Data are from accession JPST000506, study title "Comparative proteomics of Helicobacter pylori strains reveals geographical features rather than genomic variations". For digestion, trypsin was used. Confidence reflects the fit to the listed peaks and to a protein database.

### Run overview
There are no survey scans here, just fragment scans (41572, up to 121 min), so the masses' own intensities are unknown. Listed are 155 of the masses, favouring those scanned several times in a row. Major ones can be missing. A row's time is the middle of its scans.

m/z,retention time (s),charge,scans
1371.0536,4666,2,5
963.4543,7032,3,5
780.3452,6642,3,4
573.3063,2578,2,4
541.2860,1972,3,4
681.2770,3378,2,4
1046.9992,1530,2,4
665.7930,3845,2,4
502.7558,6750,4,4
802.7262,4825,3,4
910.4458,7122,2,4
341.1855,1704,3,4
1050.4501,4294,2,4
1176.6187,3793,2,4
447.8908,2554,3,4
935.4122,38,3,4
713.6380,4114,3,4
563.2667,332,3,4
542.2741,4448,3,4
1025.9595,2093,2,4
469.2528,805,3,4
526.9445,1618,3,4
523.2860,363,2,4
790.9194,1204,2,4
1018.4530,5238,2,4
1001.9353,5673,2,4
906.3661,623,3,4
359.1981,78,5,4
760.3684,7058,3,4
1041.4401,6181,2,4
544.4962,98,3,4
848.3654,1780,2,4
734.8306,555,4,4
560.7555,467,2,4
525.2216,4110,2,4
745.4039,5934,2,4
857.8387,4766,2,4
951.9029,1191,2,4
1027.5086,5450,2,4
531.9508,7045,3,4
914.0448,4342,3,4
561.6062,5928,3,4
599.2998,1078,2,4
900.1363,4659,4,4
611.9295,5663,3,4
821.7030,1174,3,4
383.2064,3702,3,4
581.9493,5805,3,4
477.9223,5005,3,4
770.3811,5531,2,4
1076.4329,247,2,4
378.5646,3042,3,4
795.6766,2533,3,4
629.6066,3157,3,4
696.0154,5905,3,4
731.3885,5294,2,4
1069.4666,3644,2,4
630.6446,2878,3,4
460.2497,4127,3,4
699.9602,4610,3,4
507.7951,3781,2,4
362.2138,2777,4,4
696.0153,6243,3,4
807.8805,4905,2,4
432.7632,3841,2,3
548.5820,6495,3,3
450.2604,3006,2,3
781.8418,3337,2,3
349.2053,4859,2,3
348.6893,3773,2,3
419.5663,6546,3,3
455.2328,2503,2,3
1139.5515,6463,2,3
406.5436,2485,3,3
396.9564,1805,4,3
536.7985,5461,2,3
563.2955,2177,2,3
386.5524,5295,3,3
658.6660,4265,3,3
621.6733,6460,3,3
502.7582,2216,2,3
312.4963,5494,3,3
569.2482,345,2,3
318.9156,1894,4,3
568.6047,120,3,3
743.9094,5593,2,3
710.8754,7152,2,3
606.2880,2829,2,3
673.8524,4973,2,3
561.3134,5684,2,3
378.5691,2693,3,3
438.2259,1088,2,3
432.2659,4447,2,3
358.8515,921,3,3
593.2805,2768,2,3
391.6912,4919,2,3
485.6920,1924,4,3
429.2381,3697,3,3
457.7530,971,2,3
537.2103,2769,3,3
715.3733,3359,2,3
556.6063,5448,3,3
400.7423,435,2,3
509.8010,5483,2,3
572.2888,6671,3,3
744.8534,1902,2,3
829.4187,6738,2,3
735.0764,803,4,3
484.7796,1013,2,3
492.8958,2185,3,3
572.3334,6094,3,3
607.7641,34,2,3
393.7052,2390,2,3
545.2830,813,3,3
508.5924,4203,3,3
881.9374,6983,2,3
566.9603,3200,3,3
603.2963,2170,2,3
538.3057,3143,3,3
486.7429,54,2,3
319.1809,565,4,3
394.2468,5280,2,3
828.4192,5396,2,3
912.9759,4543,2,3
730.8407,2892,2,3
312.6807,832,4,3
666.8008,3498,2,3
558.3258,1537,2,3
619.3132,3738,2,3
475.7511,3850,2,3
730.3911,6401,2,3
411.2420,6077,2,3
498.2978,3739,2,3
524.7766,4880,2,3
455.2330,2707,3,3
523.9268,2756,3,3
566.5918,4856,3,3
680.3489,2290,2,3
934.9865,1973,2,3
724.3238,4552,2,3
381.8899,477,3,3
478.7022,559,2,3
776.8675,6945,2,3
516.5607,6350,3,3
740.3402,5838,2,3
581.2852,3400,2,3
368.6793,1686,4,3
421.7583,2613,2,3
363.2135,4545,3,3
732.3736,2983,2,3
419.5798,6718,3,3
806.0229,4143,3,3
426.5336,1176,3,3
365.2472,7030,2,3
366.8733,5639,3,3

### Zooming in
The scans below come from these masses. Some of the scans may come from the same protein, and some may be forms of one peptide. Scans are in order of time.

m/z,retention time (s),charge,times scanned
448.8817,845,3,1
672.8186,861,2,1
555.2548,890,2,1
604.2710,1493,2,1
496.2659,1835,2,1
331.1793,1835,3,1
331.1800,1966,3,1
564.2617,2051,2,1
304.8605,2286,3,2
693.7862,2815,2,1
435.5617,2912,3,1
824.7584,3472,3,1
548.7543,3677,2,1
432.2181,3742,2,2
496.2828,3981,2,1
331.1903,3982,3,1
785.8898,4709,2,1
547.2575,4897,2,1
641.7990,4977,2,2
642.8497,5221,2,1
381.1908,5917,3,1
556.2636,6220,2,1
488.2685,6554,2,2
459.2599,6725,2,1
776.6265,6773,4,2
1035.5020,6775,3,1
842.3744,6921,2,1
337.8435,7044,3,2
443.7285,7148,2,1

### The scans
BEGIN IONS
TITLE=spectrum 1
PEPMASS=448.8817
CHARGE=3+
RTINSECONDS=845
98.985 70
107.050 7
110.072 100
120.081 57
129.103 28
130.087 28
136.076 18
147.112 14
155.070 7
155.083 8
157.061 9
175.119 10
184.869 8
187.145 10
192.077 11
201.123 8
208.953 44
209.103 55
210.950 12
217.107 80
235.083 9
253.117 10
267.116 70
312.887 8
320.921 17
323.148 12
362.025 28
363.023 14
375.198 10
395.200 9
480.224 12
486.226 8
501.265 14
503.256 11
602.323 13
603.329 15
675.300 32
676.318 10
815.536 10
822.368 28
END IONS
Rank 1: NSIAHFGDQAER (confidence 99%)
Source protein: a variant or close relative of Helicobacter outer membrane protein (HPATCC43504_00218, A0AAD1DBP7)
Ions assigned:
* 110.072 = immonium H
* 120.081 = immonium F
* 675.300 = y6
* 822.368 = y7
* 480.224 = y8^2
* 503.256 = y4
* 175.119 = y1
* 375.198 = y3
* 486.226 = y4-NH3

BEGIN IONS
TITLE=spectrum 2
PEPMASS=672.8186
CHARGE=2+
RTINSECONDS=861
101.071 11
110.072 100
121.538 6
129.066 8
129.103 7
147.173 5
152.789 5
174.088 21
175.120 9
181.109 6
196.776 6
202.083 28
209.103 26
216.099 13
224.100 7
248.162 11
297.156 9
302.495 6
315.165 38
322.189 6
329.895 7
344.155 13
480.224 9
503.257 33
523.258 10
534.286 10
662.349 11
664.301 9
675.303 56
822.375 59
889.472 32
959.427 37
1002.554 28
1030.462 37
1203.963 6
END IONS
The same neutral mass as scan 1, at another charge and at about the same time. Shared peaks include that scan's y1, y4, y6, y7 and y8^2.
Rank 1: NSIAHFGDQAER (confidence 99%)
Source protein: a variant or close relative of Helicobacter outer membrane protein (HPATCC43504_00218, A0AAD1DBP7)
Ions assigned:
* 110.072 = immonium H
* 822.375 = y7
* 675.303 = y6
* 315.165 = b3
* 1030.462 = y9
* 959.427 = y8
* 503.257 = y4
* 202.083 = b2
* 209.103 = AH internal
* 174.088 = a2
* 101.071 = immonium Q
* 523.258 = b5
* 480.224 = y8^2
* 297.156 = b3-H2O
* 175.120 = y1
* 664.301 = prec-NH3^2
* 181.109 = AH-CO internal
* 322.189 = IAH internal

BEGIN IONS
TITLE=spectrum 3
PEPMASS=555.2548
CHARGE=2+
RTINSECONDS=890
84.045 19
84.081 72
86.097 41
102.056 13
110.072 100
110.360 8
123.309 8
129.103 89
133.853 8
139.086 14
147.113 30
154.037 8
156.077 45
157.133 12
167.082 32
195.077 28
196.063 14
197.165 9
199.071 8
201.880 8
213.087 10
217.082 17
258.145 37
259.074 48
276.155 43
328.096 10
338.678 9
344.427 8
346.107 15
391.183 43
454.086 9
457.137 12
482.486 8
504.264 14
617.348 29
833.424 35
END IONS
Rank 1: EM(ox)SELLDEK (confidence 99%)
Source protein: Flagellar protein FlgN (BB406_07585, A0A496H7I3)
Ions assigned:
* 129.103 = y1-H2O
* 84.081 = immonium K-NH3
* 259.074 = b2-H2O
* 276.155 = y2
* 391.183 = y3
* 86.097 = immonium L/I
* 258.145 = y2-H2O
* 833.424 = y7
* 147.113 = y1
* 617.348 = y5
* 84.045 = immonium E-H2O
* 346.107 = b3-H2O
* 504.264 = y4
* 102.056 = a1
* 213.087 = b2-CH4SO

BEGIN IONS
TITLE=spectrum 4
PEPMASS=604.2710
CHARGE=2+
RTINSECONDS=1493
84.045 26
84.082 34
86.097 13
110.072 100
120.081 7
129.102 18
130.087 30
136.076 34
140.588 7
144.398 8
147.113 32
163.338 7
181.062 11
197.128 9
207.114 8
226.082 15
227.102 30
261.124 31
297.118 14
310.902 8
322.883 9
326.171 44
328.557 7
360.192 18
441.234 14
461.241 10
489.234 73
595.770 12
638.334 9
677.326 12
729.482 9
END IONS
Rank 1: (pyro)-QNASFEHTYK (confidence 90%)
Source protein: Fe(2+) transporter FeoB (feoB, Q9ZLF3)
Ions assigned:
* 110.072 = immonium H
* 84.082 = immonium K-NH3
* 136.076 = immonium Y
* 147.113 = y1
* 130.087 = y1-NH3
* 84.045 = a1
* 129.102 = y1-H2O
* 226.082 = b2
* 297.118 = b3
* 677.326 = y5
* 595.770 = prec-NH3^2
* 120.081 = immonium F

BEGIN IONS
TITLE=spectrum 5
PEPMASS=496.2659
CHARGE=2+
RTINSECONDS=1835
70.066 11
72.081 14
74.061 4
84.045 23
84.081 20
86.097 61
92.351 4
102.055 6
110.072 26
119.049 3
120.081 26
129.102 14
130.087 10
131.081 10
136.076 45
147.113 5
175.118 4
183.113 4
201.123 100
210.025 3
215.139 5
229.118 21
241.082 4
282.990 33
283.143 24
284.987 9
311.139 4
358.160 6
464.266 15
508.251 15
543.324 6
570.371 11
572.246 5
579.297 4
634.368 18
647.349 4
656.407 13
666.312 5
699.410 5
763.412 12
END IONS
Rank 1: DLEAM(ox)LRK (confidence 90%)
Source protein: ATP synthase subunit alpha (atpA, P55987)
Ions assigned:
* 201.123 = a2
* 86.097 = immonium L/I
* 84.045 = immonium E-H2O
* 229.118 = b2
* 84.081 = immonium K-NH3
* 634.368 = y5
* 464.266 = prec-CH4SO^2
* 129.102 = y1-H2O
* 763.412 = y6
* 570.371 = y5-CH4SO
* 130.087 = y1-NH3
* 358.160 = b3
* 102.055 = immonium E
* 147.113 = y1
* 699.410 = y6-CH4SO

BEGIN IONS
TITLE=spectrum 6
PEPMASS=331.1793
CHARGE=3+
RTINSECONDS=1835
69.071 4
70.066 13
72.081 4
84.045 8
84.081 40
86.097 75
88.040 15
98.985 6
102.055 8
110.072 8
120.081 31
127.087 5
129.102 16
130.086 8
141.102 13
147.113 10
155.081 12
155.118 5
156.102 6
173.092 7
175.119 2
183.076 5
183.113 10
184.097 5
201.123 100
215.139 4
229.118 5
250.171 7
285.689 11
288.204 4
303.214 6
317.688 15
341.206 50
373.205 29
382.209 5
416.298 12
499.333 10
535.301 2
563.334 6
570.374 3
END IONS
Rank 1: DLEAM(ox)LRK (confidence 99%)
Source protein: ATP synthase subunit alpha (atpA, P55987)
Ions assigned:
* 201.123 = a2
* 86.097 = immonium L/I
* 84.081 = immonium K-NH3
* 373.205 = y6-H2O^2
* 129.102 = y1-H2O
* 88.040 = a1
* 317.688 = y5^2
* 416.298 = y3
* 285.689 = y5-CH4SO^2
* 147.113 = y1
* 499.333 = y4-CH4SO
* 84.045 = immonium E-H2O
* 130.086 = y1-NH3
* 102.055 = immonium E
* 563.334 = y4
* 303.214 = y2
* 382.209 = y6^2
* 229.118 = b2
* 570.374 = y5-CH4SO

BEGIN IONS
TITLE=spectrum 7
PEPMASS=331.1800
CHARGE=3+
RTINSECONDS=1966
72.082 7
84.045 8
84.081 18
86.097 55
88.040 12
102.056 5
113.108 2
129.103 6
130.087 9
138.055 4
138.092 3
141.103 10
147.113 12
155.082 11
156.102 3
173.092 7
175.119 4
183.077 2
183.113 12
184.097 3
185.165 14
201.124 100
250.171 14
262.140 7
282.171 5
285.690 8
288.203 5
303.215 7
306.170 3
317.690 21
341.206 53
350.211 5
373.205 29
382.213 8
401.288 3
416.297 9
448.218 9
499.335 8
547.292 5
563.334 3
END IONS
Same precursor as scan 6, but 2 min later. The peaks in common include scan 6's y1, y2, y3, y4, y5^2 and y6^2.
Rank 1: DLEAM(ox)LRK (confidence 99%)
Source protein: ATP synthase subunit alpha (atpA, P55987)
Ions assigned:
* 201.124 = a2
* 86.097 = immonium L/I
* 373.205 = y6-H2O^2
* 317.690 = y5^2
* 84.081 = immonium K-NH3
* 250.171 = y4-CH4SO^2
* 147.113 = y1
* 88.040 = a1
* 416.297 = y3
* 130.087 = y1-NH3
* 382.213 = y6^2
* 499.335 = y4-CH4SO
* 285.690 = y5-CH4SO^2
* 84.045 = immonium E-H2O
* 303.215 = y2
* 129.103 = y1-H2O
* 350.211 = y6-CH4SO^2
* 102.056 = immonium E
* 282.171 = y4^2
* 563.334 = y4

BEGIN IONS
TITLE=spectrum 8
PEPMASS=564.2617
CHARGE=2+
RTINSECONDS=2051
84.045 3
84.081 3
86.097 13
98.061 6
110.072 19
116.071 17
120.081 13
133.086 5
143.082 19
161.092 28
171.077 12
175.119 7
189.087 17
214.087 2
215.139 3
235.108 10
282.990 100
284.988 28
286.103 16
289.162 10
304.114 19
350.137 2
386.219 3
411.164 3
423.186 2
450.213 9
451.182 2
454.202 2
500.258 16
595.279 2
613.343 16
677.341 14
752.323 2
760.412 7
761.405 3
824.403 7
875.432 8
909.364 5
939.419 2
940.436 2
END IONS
Rank 1: TSDFLNQM(ox)R (confidence 99%)
Source protein: Flagellar protein FlgN (BB406_07585, A0A496H7I3)
Ions assigned:
* 161.092 = a2
* 304.114 = b3
* 189.087 = b2
* 500.258 = y4-CH4SO
* 613.343 = y5-CH4SO
* 286.103 = b3-H2O
* 677.341 = y5
* 86.097 = immonium L/I
* 120.081 = immonium F
* 171.077 = b2-H2O
* 450.213 = y3
* 875.432 = y7-CH4SO
* 760.412 = y6-CH4SO
* 824.403 = y6
* 175.119 = y1
* 84.045 = immonium Q-NH3
* 423.186 = a4
* 451.182 = b4
* 350.137 = SDF internal

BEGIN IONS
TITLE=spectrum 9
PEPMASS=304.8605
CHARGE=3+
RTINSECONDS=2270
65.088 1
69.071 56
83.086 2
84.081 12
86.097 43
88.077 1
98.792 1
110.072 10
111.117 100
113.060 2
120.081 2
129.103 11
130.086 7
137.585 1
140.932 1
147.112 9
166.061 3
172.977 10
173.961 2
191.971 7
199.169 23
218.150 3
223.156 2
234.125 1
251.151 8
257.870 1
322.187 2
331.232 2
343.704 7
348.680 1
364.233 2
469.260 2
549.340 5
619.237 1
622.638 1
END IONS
Rank 1: ILHAFIAK (confidence 99%)
Source protein: Uncharacterized RNA pseudouridine synthase HP_0745 (HP_0745, O25441) (or a close relative)
Ions assigned:
* 86.097 = immonium L/I
* 84.081 = immonium K-NH3
* 129.103 = y1-H2O
* 110.072 = immonium H
* 147.112 = y1
* 130.086 = y1-NH3
* 343.704 = y6^2
* 549.340 = y5
* 218.150 = y2
* 120.081 = immonium F
* 331.232 = y3
* 364.233 = b3
* 322.187 = LHA internal

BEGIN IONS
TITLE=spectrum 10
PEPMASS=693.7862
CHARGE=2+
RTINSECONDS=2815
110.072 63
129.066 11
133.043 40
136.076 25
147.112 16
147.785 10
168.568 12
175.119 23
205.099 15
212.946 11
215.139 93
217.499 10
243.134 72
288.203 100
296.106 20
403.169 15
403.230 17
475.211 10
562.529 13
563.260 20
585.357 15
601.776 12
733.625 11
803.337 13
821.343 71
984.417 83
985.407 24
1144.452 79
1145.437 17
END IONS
Rank 1: IEC(cam)YEEC(cam)DIR (confidence 99%)
Source protein: TlyA family RNA methyltransferase (HGK51_01840, A0ABD7CC91)
Ions assigned:
* 288.203 = y2
* 215.139 = a2
* 984.417 = y7
* 1144.452 = y8
* 243.134 = b2
* 821.343 = y6
* 133.043 = immonium C(cam)
* 136.076 = immonium Y
* 175.119 = y1
* 563.260 = y4
* 403.230 = y3
* 403.169 = b3
* 803.337 = y6-H2O

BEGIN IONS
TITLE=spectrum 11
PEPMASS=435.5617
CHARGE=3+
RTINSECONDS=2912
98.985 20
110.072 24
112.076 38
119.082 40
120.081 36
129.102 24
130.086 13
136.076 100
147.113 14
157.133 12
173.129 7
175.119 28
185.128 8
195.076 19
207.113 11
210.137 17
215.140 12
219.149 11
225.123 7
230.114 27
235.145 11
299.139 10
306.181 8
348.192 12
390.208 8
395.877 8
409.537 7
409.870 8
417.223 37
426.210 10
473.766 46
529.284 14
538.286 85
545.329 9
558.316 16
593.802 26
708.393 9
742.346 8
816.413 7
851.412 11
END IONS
Rank 1: TQELGSNPFRR (confidence 90%)
Source protein: Helicobacter outer membrane protein (HPATCC43504_00218, A0AAD1DBP7)
Ions assigned:
* 538.286 = y9^2
* 473.766 = y8^2
* 417.223 = y7^2
* 120.081 = immonium F
* 175.119 = y1
* 230.114 = b2
* 593.802 = y10-NH3^2
* 558.316 = y4-NH3
* 529.284 = y9-H2O^2
* 816.413 = y7-NH3

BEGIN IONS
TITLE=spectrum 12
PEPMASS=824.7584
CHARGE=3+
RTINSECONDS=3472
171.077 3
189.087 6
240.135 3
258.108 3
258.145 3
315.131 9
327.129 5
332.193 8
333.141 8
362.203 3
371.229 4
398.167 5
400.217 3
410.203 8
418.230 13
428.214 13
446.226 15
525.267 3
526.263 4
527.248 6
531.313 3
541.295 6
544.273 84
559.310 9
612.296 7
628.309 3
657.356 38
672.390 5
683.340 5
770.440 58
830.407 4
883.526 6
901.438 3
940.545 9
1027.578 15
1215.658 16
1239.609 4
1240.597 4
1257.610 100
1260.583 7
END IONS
Rank 1: unknown

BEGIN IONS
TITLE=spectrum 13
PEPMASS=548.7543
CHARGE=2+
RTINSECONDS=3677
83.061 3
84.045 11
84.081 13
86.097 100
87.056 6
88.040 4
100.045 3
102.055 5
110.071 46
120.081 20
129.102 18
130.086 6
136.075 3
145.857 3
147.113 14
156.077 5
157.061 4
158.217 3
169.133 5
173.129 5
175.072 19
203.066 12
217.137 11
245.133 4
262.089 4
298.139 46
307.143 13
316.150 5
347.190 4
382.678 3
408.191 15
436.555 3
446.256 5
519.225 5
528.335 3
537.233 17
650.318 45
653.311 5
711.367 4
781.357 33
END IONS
Rank 1: DSLMLETC(cam)K (confidence 99%)
Source protein: Exo-alpha-sialidase (HG562_04000, A0AAE7P7L1)
Ions assigned:
* 86.097 = immonium L/I
* 298.139 = b3-H2O
* 650.318 = y5
* 781.357 = y6
* 175.072 = a2
* 129.102 = y1-H2O
* 537.233 = y4
* 408.191 = y3
* 147.113 = y1
* 84.081 = immonium K-NH3
* 307.143 = y2
* 203.066 = b2
* 84.045 = immonium E-H2O
* 217.137 = LM-CO internal
* 130.086 = y1-NH3
* 316.150 = b3
* 519.225 = y4-H2O
* 102.055 = immonium E
* 88.040 = a1
* 245.133 = LM internal

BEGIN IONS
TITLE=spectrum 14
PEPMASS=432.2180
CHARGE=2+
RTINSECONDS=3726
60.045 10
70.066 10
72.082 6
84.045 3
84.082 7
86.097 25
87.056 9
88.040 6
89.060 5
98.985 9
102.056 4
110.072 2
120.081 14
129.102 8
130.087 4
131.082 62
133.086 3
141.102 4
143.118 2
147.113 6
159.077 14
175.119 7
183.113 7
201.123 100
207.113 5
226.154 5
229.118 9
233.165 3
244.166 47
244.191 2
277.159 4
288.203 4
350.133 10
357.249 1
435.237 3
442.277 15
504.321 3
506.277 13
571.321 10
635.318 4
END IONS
Relative to scan 6, this peptide measures about 128.09 Da lighter. Shared peaks include scan 6's b2. Shifted by that mass: that scan's y2 to 175.119 (y1 here), y3 to 288.203 (y2 here), y4 to 435.237 (y3 here).
Rank 1: DLEAM(ox)LR (confidence 99%)
Source protein: ATP synthase subunit alpha (atpA, P55987)
Ions assigned:
* 201.123 = a2
* 86.097 = immonium L/I
* 442.277 = y4-CH4SO
* 506.277 = y4
* 571.321 = y5-CH4SO
* 229.118 = b2
* 175.119 = y1
* 88.040 = a1
* 635.318 = y5
* 288.203 = y2
* 102.056 = immonium E
* 435.237 = y3
* 84.045 = immonium E-H2O

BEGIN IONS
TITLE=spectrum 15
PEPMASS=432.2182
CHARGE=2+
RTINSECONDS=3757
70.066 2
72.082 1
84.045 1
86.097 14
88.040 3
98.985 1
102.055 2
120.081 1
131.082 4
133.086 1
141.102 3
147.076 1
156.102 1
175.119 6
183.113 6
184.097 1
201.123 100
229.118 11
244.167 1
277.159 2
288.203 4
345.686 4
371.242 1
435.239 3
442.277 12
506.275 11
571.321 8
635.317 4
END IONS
Same precursor as scan 14. The peaks in common include that scan's b2, y1, y2, y3, y4 and y5.
Rank 1: DLEAM(ox)LR (confidence 99%)
Source protein: ATP synthase subunit alpha (atpA, P55987)
Ions assigned:
* 201.123 = a2
* 86.097 = immonium L/I
* 442.277 = y4-CH4SO
* 506.275 = y4
* 229.118 = b2
* 571.321 = y5-CH4SO
* 175.119 = y1
* 635.317 = y5
* 288.203 = y2
* 88.040 = a1
* 435.239 = y3
* 102.055 = immonium E
* 84.045 = immonium E-H2O
* 371.242 = y3-CH4SO

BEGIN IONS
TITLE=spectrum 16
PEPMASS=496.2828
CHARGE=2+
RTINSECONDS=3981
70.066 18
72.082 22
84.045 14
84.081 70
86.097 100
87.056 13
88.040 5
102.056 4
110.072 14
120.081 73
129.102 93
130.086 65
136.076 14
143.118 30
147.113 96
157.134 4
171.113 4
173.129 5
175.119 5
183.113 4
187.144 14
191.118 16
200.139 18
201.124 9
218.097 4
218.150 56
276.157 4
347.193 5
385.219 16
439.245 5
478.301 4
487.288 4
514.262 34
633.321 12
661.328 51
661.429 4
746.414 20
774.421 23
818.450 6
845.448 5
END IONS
Rank 1: RLDEFLAK (confidence 50%) / RIDEFLAK (confidence 50%)
Source protein: Uncharacterized RNA pseudouridine synthase HP_0745 (HP_0745, O25441) (or a close relative)
Ions assigned, taking the likeliest candidate:
* 86.097 = immonium L/I
* 147.113 = y1
* 129.102 = y1-H2O
* 120.081 = immonium F
* 84.081 = immonium K-NH3
* 130.086 = y1-NH3
* 218.150 = y2
* 661.328 = b5
* 514.262 = b4
* 774.421 = b6
* 746.414 = a6
* 200.139 = y2-H2O
* 385.219 = b3
* 84.045 = immonium E-H2O
* 201.124 = y2-NH3
* 845.448 = b7
* 88.040 = immonium D
* 102.056 = immonium E
* 478.301 = y4

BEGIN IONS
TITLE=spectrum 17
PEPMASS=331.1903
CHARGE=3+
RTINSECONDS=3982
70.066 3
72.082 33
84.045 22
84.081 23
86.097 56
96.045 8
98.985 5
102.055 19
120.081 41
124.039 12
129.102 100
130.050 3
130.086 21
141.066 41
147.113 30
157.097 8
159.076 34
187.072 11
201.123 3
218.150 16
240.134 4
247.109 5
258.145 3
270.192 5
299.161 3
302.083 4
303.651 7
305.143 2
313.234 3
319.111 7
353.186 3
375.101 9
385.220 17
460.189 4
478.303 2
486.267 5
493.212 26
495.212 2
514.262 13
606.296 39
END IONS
Rank 1: RLDEFLAK (confidence 50%) / RIDEFLAK (confidence 50%)
Source protein: Uncharacterized RNA pseudouridine synthase HP_0745 (HP_0745, O25441) (or a close relative)
Ions assigned, taking the likeliest candidate:
* 129.102 = y1-H2O
* 86.097 = immonium L/I
* 120.081 = immonium F
* 147.113 = y1
* 84.081 = immonium K-NH3
* 84.045 = immonium E-H2O
* 130.086 = y1-NH3
* 102.055 = immonium E
* 385.220 = b3
* 218.150 = y2
* 514.262 = b4
* 270.192 = b2
* 486.267 = a4
* 201.123 = y2-NH3
* 478.303 = y4

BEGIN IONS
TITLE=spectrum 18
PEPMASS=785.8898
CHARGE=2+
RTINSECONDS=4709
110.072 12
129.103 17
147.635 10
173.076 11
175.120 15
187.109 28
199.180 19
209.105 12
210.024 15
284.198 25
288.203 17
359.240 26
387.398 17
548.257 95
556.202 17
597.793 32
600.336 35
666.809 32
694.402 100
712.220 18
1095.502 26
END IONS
Rank 1: not identified

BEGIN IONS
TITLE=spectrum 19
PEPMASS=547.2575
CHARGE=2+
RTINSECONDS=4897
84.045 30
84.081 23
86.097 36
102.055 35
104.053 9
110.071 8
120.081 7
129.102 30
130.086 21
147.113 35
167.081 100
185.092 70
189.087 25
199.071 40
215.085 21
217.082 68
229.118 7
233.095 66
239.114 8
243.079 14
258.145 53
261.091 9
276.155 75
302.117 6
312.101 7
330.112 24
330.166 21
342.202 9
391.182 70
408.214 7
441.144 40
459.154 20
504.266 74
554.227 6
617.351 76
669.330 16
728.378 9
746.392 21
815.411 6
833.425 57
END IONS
Against scan 3, this peptide measures about 15.99 Da lighter. Recurring here: that scan's y1, y2, y3, y4, y5 and y7.
Rank 1: EMSELLDEK (confidence 99%)
Source protein: Flagellar protein FlgN (BB406_07585, A0A496H7I3)
Ions assigned:
* 617.351 = y5
* 276.155 = y2
* 504.266 = y4
* 391.182 = y3
* 217.082 = SE internal
* 233.095 = a2
* 833.425 = y7
* 258.145 = y2-H2O
* 199.071 = SE-H2O internal
* 86.097 = immonium L/I
* 147.113 = y1
* 102.055 = a1
* 84.045 = immonium E-H2O
* 129.102 = y1-H2O
* 189.087 = SE-CO internal
* 330.112 = b3-H2O
* 84.081 = immonium K-NH3
* 130.086 = y1-NH3
* 330.166 = SEL internal
* 746.392 = y6
* 459.154 = b4-H2O
* 243.079 = b2-H2O
* 261.091 = b2
* 342.202 = LLD internal
* 728.378 = y6-H2O
* 104.053 = immonium M
* 229.118 = LD internal
* 408.214 = y7-H2O^2
* 815.411 = y7-H2O

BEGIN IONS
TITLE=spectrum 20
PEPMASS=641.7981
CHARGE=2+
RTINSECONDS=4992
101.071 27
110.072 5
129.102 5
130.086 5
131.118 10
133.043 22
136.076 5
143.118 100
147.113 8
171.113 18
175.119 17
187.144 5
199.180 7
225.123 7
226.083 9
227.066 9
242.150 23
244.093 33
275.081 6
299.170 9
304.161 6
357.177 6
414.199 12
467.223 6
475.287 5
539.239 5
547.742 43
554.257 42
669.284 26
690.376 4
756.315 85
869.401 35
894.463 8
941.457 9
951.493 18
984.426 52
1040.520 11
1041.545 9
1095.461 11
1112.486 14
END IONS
Rank 1: GIQDLSDSYER (confidence 99%)
Source protein: Helicobacter outer membrane protein (HPATCC43504_00218, A0AAD1DBP7)
Ions assigned:
* 143.118 = a2
* 756.315 = y6
* 984.426 = y8
* 547.742 = y9-H2O^2
* 554.257 = y4
* 869.401 = y7
* 244.093 = QD internal
* 101.071 = immonium Q
* 669.284 = y5
* 242.150 = IQ internal
* 171.113 = b2
* 175.119 = y1
* 1112.486 = y9
* 414.199 = b4
* 1095.461 = y9-NH3
* 299.170 = b3
* 357.177 = IQD internal
* 467.223 = y3
* 304.161 = y2
* 136.076 = immonium Y
Looks chimeric with: GLC(cam)GGFNTNTIK (2+), giving y1 147.113, y4 475.287, y6 690.376, y8 894.463, y9 951.493

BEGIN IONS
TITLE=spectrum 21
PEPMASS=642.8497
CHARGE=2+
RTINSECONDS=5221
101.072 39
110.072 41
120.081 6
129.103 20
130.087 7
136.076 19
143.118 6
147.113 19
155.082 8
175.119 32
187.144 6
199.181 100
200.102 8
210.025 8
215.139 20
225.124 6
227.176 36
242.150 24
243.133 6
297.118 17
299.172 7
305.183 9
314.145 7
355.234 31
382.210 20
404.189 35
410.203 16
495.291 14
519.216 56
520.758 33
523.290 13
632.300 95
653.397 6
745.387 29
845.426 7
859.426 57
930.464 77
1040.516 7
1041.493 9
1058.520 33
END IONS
Rank 1: ILQANIIDNDR (confidence 99%)
Source protein: DUF814 domain-containing protein (C2842_07235, A0AAC8N2F3)
Ions assigned:
* 199.181 = a2
* 632.300 = y5
* 930.464 = y8
* 859.426 = y7
* 519.216 = y4
* 101.072 = immonium Q
* 227.176 = b2
* 404.189 = y3
* 520.758 = y9-H2O^2
* 1058.520 = y9
* 175.119 = y1
* 355.234 = b3
* 745.387 = y6
* 242.150 = LQ internal
* 523.290 = b5-NH3
* 1041.493 = y9-NH3
* 200.102 = QA internal
* 299.172 = ANI internal
* 314.145 = QAN internal
* 1040.516 = y9-H2O
* 653.397 = b6

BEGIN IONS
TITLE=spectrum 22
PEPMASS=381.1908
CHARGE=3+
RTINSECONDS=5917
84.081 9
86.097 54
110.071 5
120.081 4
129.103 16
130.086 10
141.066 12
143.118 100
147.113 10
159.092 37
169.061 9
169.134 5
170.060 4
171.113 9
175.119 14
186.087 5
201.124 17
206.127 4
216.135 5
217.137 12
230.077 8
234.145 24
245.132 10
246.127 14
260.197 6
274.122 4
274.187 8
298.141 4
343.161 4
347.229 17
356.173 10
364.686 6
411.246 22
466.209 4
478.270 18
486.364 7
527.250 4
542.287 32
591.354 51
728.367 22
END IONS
Rank 1: ANDLWMHVR (confidence 99%)
Source protein: DUF814 domain-containing protein (C2842_07235, A0AAC8N2F3)
Ions assigned:
* 86.097 = immonium L/I
* 159.092 = immonium W
* 542.287 = y4
* 411.246 = y3
* 728.367 = y5
* 175.119 = y1
* 356.173 = y5-NH3^2
* 169.061 = b2-NH3
* 274.187 = y2
* 364.686 = y5^2
* 110.071 = immonium H
* 186.087 = b2
* 343.161 = NDL internal
* 527.250 = y8-NH3^2
* 206.127 = y3^2

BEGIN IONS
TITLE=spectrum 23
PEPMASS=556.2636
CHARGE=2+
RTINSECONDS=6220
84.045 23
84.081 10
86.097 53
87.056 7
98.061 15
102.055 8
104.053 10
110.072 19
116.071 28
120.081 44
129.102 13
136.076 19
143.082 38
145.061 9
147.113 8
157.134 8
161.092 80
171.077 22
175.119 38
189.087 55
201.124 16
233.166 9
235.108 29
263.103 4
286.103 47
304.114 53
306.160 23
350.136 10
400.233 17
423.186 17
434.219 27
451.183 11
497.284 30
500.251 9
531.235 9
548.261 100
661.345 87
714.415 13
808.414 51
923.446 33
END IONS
Compared with scan 8, this peptide measures about 16.00 Da lighter. Recurring here: scan 8's b2, b3, b4 and y1. Moved by the same mass: that scan's y3 to 434.219, y5 to 661.345, y6 to 808.414.
Rank 1: TSDFLNQMR (confidence 99%)
Source protein: Flagellar protein FlgN (BB406_07585, A0A496H7I3)
Ions assigned:
* 548.261 = y4
* 661.345 = y5
* 161.092 = a2
* 189.087 = b2
* 304.114 = b3
* 86.097 = immonium L/I
* 808.414 = y6
* 286.103 = b3-H2O
* 120.081 = immonium F
* 175.119 = y1
* 923.446 = y7
* 235.108 = DF-CO internal
* 434.219 = y3
* 84.045 = immonium Q-NH3
* 306.160 = y2
* 171.077 = b2-H2O
* 423.186 = a4
* 451.183 = b4
* 104.053 = immonium M
* 350.136 = SDF internal
* 531.235 = y4-NH3
* 87.056 = immonium N
* 263.103 = DF internal

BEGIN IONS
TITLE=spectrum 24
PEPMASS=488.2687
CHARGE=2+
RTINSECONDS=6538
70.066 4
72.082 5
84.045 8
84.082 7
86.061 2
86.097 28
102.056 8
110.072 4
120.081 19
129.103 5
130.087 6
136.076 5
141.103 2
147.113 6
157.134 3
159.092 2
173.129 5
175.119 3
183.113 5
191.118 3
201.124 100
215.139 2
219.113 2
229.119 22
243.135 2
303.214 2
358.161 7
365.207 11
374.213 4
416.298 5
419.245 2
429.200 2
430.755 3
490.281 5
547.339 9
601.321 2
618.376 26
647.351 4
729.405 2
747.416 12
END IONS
Relative to scan 6, the neutral mass is about 15.99 Da lighter. Recurring here: that scan's b2, y1, y2 and y3. Shifted by that mass, divided by the ion's charge: scan 6's y4 to 547.339, y6^2 to 374.213.
Rank 1: DLEAMLRK (confidence 99%)
Source protein: ATP synthase subunit alpha (atpA, P55987)
Ions assigned:
* 201.124 = a2
* 86.097 = immonium L/I
* 618.376 = y5
* 229.119 = b2
* 747.416 = y6
* 365.207 = y6-H2O^2
* 547.339 = y4
* 84.045 = immonium E-H2O
* 102.056 = immonium E
* 84.082 = immonium K-NH3
* 358.161 = b3
* 147.113 = y1
* 130.087 = y1-NH3
* 416.298 = y3
* 129.103 = y1-H2O
* 374.213 = y6^2
* 430.755 = y7^2
* 303.214 = y2
* 243.135 = LE internal
* 429.200 = b4
* 215.139 = LE-CO internal
* 729.405 = y6-H2O

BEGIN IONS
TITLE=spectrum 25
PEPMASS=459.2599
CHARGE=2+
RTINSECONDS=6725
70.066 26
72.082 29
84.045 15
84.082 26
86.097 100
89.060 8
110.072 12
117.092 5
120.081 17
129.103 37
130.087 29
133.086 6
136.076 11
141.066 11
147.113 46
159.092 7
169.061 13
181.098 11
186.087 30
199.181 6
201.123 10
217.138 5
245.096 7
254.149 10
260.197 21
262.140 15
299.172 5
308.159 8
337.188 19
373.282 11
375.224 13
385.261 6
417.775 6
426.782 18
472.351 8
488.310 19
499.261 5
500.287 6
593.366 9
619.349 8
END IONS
Rank 1: ANLMILDK (confidence 99%)
Source protein: DUF814 domain-containing protein (C2842_07235, A0AAC8N2F3)
Ions assigned:
* 86.097 = immonium L/I
* 147.113 = y1
* 129.103 = y1-H2O
* 186.087 = b2
* 130.087 = y1-NH3
* 84.082 = immonium K-NH3
* 488.310 = y4
* 262.140 = y2
* 375.224 = y3
* 169.061 = b2-NH3
* 619.349 = y5
* 299.172 = b3

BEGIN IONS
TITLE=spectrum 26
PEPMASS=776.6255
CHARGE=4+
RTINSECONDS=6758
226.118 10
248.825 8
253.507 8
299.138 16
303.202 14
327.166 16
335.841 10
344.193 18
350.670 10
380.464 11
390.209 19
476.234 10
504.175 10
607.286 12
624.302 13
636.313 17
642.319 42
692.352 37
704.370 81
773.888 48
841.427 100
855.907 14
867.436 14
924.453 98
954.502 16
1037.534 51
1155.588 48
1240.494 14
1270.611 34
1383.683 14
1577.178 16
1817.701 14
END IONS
Rank 1: KTNPNSPQGIQDNYYIDSNIHSQVQSR (confidence 99%)
Source protein: Helicobacter outer membrane protein (HPATCC43504_00218, A0AAD1DBP7)
Ions assigned:
* 841.427 = y7
* 924.453 = b9
* 704.370 = y6
* 1037.534 = b10
* 1155.588 = y10
* 773.888 = y13^2
* 642.319 = b6
* 692.352 = y12^2
* 1270.611 = y11
* 390.209 = y3
* 344.193 = b3
* 327.166 = b3-NH3
* 954.502 = y8
* 867.436 = b8
* 1383.683 = y12
* 624.302 = b6-H2O
* 226.118 = PQ internal

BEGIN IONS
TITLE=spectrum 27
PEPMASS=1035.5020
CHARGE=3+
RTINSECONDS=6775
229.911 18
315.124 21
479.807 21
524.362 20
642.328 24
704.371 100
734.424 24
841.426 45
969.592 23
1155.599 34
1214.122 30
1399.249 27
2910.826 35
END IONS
Rank 1: KTNPNSPQGIQDNYYIDSNIHSQVQSR isolated at M+1 (confidence 35%) / KTNPNSPQGIQDDYYIDSNIHSQVQSR (confidence 20%)
Source protein: Helicobacter outer membrane protein (HPATCC43504_00218, A0AAD1DBP7), if the peptide is right
Ions assigned, taking the likeliest candidate:
* 704.371 = y6
* 841.426 = y7
* 1155.599 = y10
* 642.328 = b6

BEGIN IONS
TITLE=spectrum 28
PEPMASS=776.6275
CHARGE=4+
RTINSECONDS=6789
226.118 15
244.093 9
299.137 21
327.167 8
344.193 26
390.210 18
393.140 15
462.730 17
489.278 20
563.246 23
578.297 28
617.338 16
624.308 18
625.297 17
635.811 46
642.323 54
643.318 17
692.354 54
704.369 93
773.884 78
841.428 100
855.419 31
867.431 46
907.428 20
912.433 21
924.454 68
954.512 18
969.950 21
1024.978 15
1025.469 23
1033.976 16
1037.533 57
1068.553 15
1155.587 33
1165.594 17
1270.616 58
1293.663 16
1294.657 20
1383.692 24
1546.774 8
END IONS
The same precursor as scan 26. The peaks in common include scan 26's y6, y7, y8, y10, y11, y12, y12^2 and y13^2.
Rank 1: KTNPNSPQGIQDNYYIDSNIHSQVQSR (confidence 99%)
Source protein: Helicobacter outer membrane protein (HPATCC43504_00218, A0AAD1DBP7)
Ions assigned:
* 841.428 = y7
* 704.369 = y6
* 773.884 = y13^2
* 924.454 = b9
* 1270.616 = y11
* 1037.533 = b10
* 642.323 = b6
* 692.354 = y12^2
* 867.431 = b8
* 635.811 = y11^2
* 1155.587 = y10
* 855.419 = y14^2
* 578.297 = y10^2
* 344.193 = b3
* 1383.692 = y12
* 1025.469 = y17-NH3^2
* 912.433 = y15^2
* 969.950 = y16^2
* 299.137 = PNS internal
* 489.278 = y4
* 907.428 = b9-NH3
* 954.512 = y8
* 624.308 = b6-H2O
* 390.210 = y3
* 625.297 = b6-NH3
* 1165.594 = b11
* 462.730 = b9^2
* 617.338 = y5
* 1033.976 = y17^2
* 1024.978 = y17-H2O^2
* 393.140 = DNY internal
* 1068.553 = y9
* 226.118 = PQ internal
* 244.093 = QD internal
* 1546.774 = y13
* 327.167 = b3-NH3

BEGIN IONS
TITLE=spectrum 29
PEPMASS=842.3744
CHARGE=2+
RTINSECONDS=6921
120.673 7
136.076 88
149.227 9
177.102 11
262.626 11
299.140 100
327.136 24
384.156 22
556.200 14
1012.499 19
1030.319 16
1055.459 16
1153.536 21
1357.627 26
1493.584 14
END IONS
Rank 1: YYGFVDYNHTYNK (confidence 90%)
Source protein: Helicobacter outer membrane protein (HPATCC43504_00218, A0AAD1DBP7)
Ions assigned:
* 299.140 = a2
* 136.076 = immonium Y
* 1357.627 = y11
* 327.136 = b2
* 384.156 = b3
* 1153.536 = y9

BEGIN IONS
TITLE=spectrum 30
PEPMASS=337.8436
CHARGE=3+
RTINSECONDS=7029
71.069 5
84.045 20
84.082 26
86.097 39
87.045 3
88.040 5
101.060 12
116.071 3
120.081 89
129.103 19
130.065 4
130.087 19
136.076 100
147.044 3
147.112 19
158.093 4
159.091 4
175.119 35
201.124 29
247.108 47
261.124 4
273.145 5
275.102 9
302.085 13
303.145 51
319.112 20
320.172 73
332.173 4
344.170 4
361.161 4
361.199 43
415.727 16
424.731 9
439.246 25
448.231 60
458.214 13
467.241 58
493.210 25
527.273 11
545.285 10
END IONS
Rank 1: YRFPSWR (confidence 99%)
Source protein: Fe(2+) transporter FeoB (feoB, Q9ZLF3)
Ions assigned:
* 136.076 = immonium Y
* 120.081 = immonium F
* 320.172 = b2
* 448.231 = y3
* 467.241 = b3
* 303.145 = b2-NH3
* 361.199 = y2
* 175.119 = y1
* 439.246 = a3
* 415.727 = y6-H2O^2
* 527.273 = y4-H2O
* 545.285 = y4
* 424.731 = y6^2
* 273.145 = y4^2
* 159.091 = immonium W
* 344.170 = y2-NH3
* 158.093 = y1-NH3

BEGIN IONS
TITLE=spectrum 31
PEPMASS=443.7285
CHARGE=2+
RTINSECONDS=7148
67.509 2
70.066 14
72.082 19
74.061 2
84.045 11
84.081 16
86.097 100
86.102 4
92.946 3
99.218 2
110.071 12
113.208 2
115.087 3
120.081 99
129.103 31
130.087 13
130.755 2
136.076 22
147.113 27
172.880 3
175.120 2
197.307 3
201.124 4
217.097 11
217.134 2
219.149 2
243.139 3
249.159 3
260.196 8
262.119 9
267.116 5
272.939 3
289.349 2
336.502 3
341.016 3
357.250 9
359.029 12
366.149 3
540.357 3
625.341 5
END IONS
Rank 1: unknown

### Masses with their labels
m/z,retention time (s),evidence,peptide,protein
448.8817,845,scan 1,NSIAHFGDQAER,a variant or close relative of Helicobacter outer membrane protein (A0AAD1DBP7)
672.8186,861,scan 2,NSIAHFGDQAER,a variant or close relative of Helicobacter outer membrane protein (A0AAD1DBP7)
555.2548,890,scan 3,EM(ox)SELLDEK,Flagellar protein FlgN (A0A496H7I3)
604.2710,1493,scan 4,(pyro)-QNASFEHTYK,feoB
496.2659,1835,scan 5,DLEAM(ox)LRK,atpA
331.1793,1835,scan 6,DLEAM(ox)LRK,atpA
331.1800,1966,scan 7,DLEAM(ox)LRK,atpA
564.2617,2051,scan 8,TSDFLNQM(ox)R,Flagellar protein FlgN (A0A496H7I3)
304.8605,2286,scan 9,ILHAFIAK,HP_0745 (or a close relative)
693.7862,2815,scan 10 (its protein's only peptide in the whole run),IEC(cam)YEEC(cam)DIR,TlyA family RNA methyltransferase (A0ABD7CC91) (rests on one peptide)
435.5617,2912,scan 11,TQELGSNPFRR,Helicobacter outer membrane protein (A0AAD1DBP7)
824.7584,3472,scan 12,unassigned,-
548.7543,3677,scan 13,DSLMLETC(cam)K,Exo-alpha-sialidase (A0AAE7P7L1)
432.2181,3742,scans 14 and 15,DLEAM(ox)LR,atpA
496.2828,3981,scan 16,RLDEFLAK (I or L uncertain),HP_0745 (or a close relative)
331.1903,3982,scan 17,RLDEFLAK (I or L uncertain),HP_0745 (or a close relative)
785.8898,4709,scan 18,unassigned,-
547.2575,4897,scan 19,EMSELLDEK,Flagellar protein FlgN (A0A496H7I3)
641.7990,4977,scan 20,GIQDLSDSYER,Helicobacter outer membrane protein (A0AAD1DBP7)
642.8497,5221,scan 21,ILQANIIDNDR,DUF814 domain-containing protein (A0AAC8N2F3)
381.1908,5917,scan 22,ANDLWMHVR,DUF814 domain-containing protein (A0AAC8N2F3)
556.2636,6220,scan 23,TSDFLNQMR,Flagellar protein FlgN (A0A496H7I3)
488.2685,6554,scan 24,DLEAMLRK,atpA
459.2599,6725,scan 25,ANLMILDK,DUF814 domain-containing protein (A0AAC8N2F3)
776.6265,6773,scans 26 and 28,KTNPNSPQGIQDNYYIDSNIHSQVQSR,Helicobacter outer membrane protein (A0AAD1DBP7)
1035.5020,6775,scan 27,KTNPNSPQGIQDNYYIDSNIHSQVQSR isolated at M+1 (only a guess),"Helicobacter outer membrane protein (A0AAD1DBP7), if the peptide is right"
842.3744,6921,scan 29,YYGFVDYNHTYNK,Helicobacter outer membrane protein (A0AAD1DBP7)
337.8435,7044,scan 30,YRFPSWR,feoB
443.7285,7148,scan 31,unassigned,-

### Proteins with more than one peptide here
- Scans 1, 2, 11, 20, 26, 28 and 29: 5 peptides of Helicobacter outer membrane protein (HPATCC43504_00218, A0AAD1DBP7) or of its close relatives. Scan 27 may belong here too.
- Scans 3, 8, 19 and 23: 2 peptides of Flagellar protein FlgN (BB406_07585, A0A496H7I3). These scans cover residues 73-90 of its 144 residues.
- Scans 4 and 30: 2 peptides of Fe(2+) transporter FeoB (feoB, Q9ZLF3). These scans cover residues 206-215 and 430-436 of its 642 residues.
- Scans 5, 6, 7, 14, 15 and 24: 2 peptides of ATP synthase subunit alpha (atpA, P55987). These scans cover residues 485-492 of its 503 residues.
- Scans 9, 16 and 17: 2 peptides of Uncharacterized RNA pseudouridine synthase HP_0745 (HP_0745, O25441). These scans cover residues 13-20 and 320-327 of its 327 residues. Each could also come from a close relative.
- Scans 21, 22 and 25: 3 peptides of DUF814 domain-containing protein (C2842_07235, A0AAC8N2F3). These scans cover residues 80-90, 118-125 and 357-365 of its 435 residues.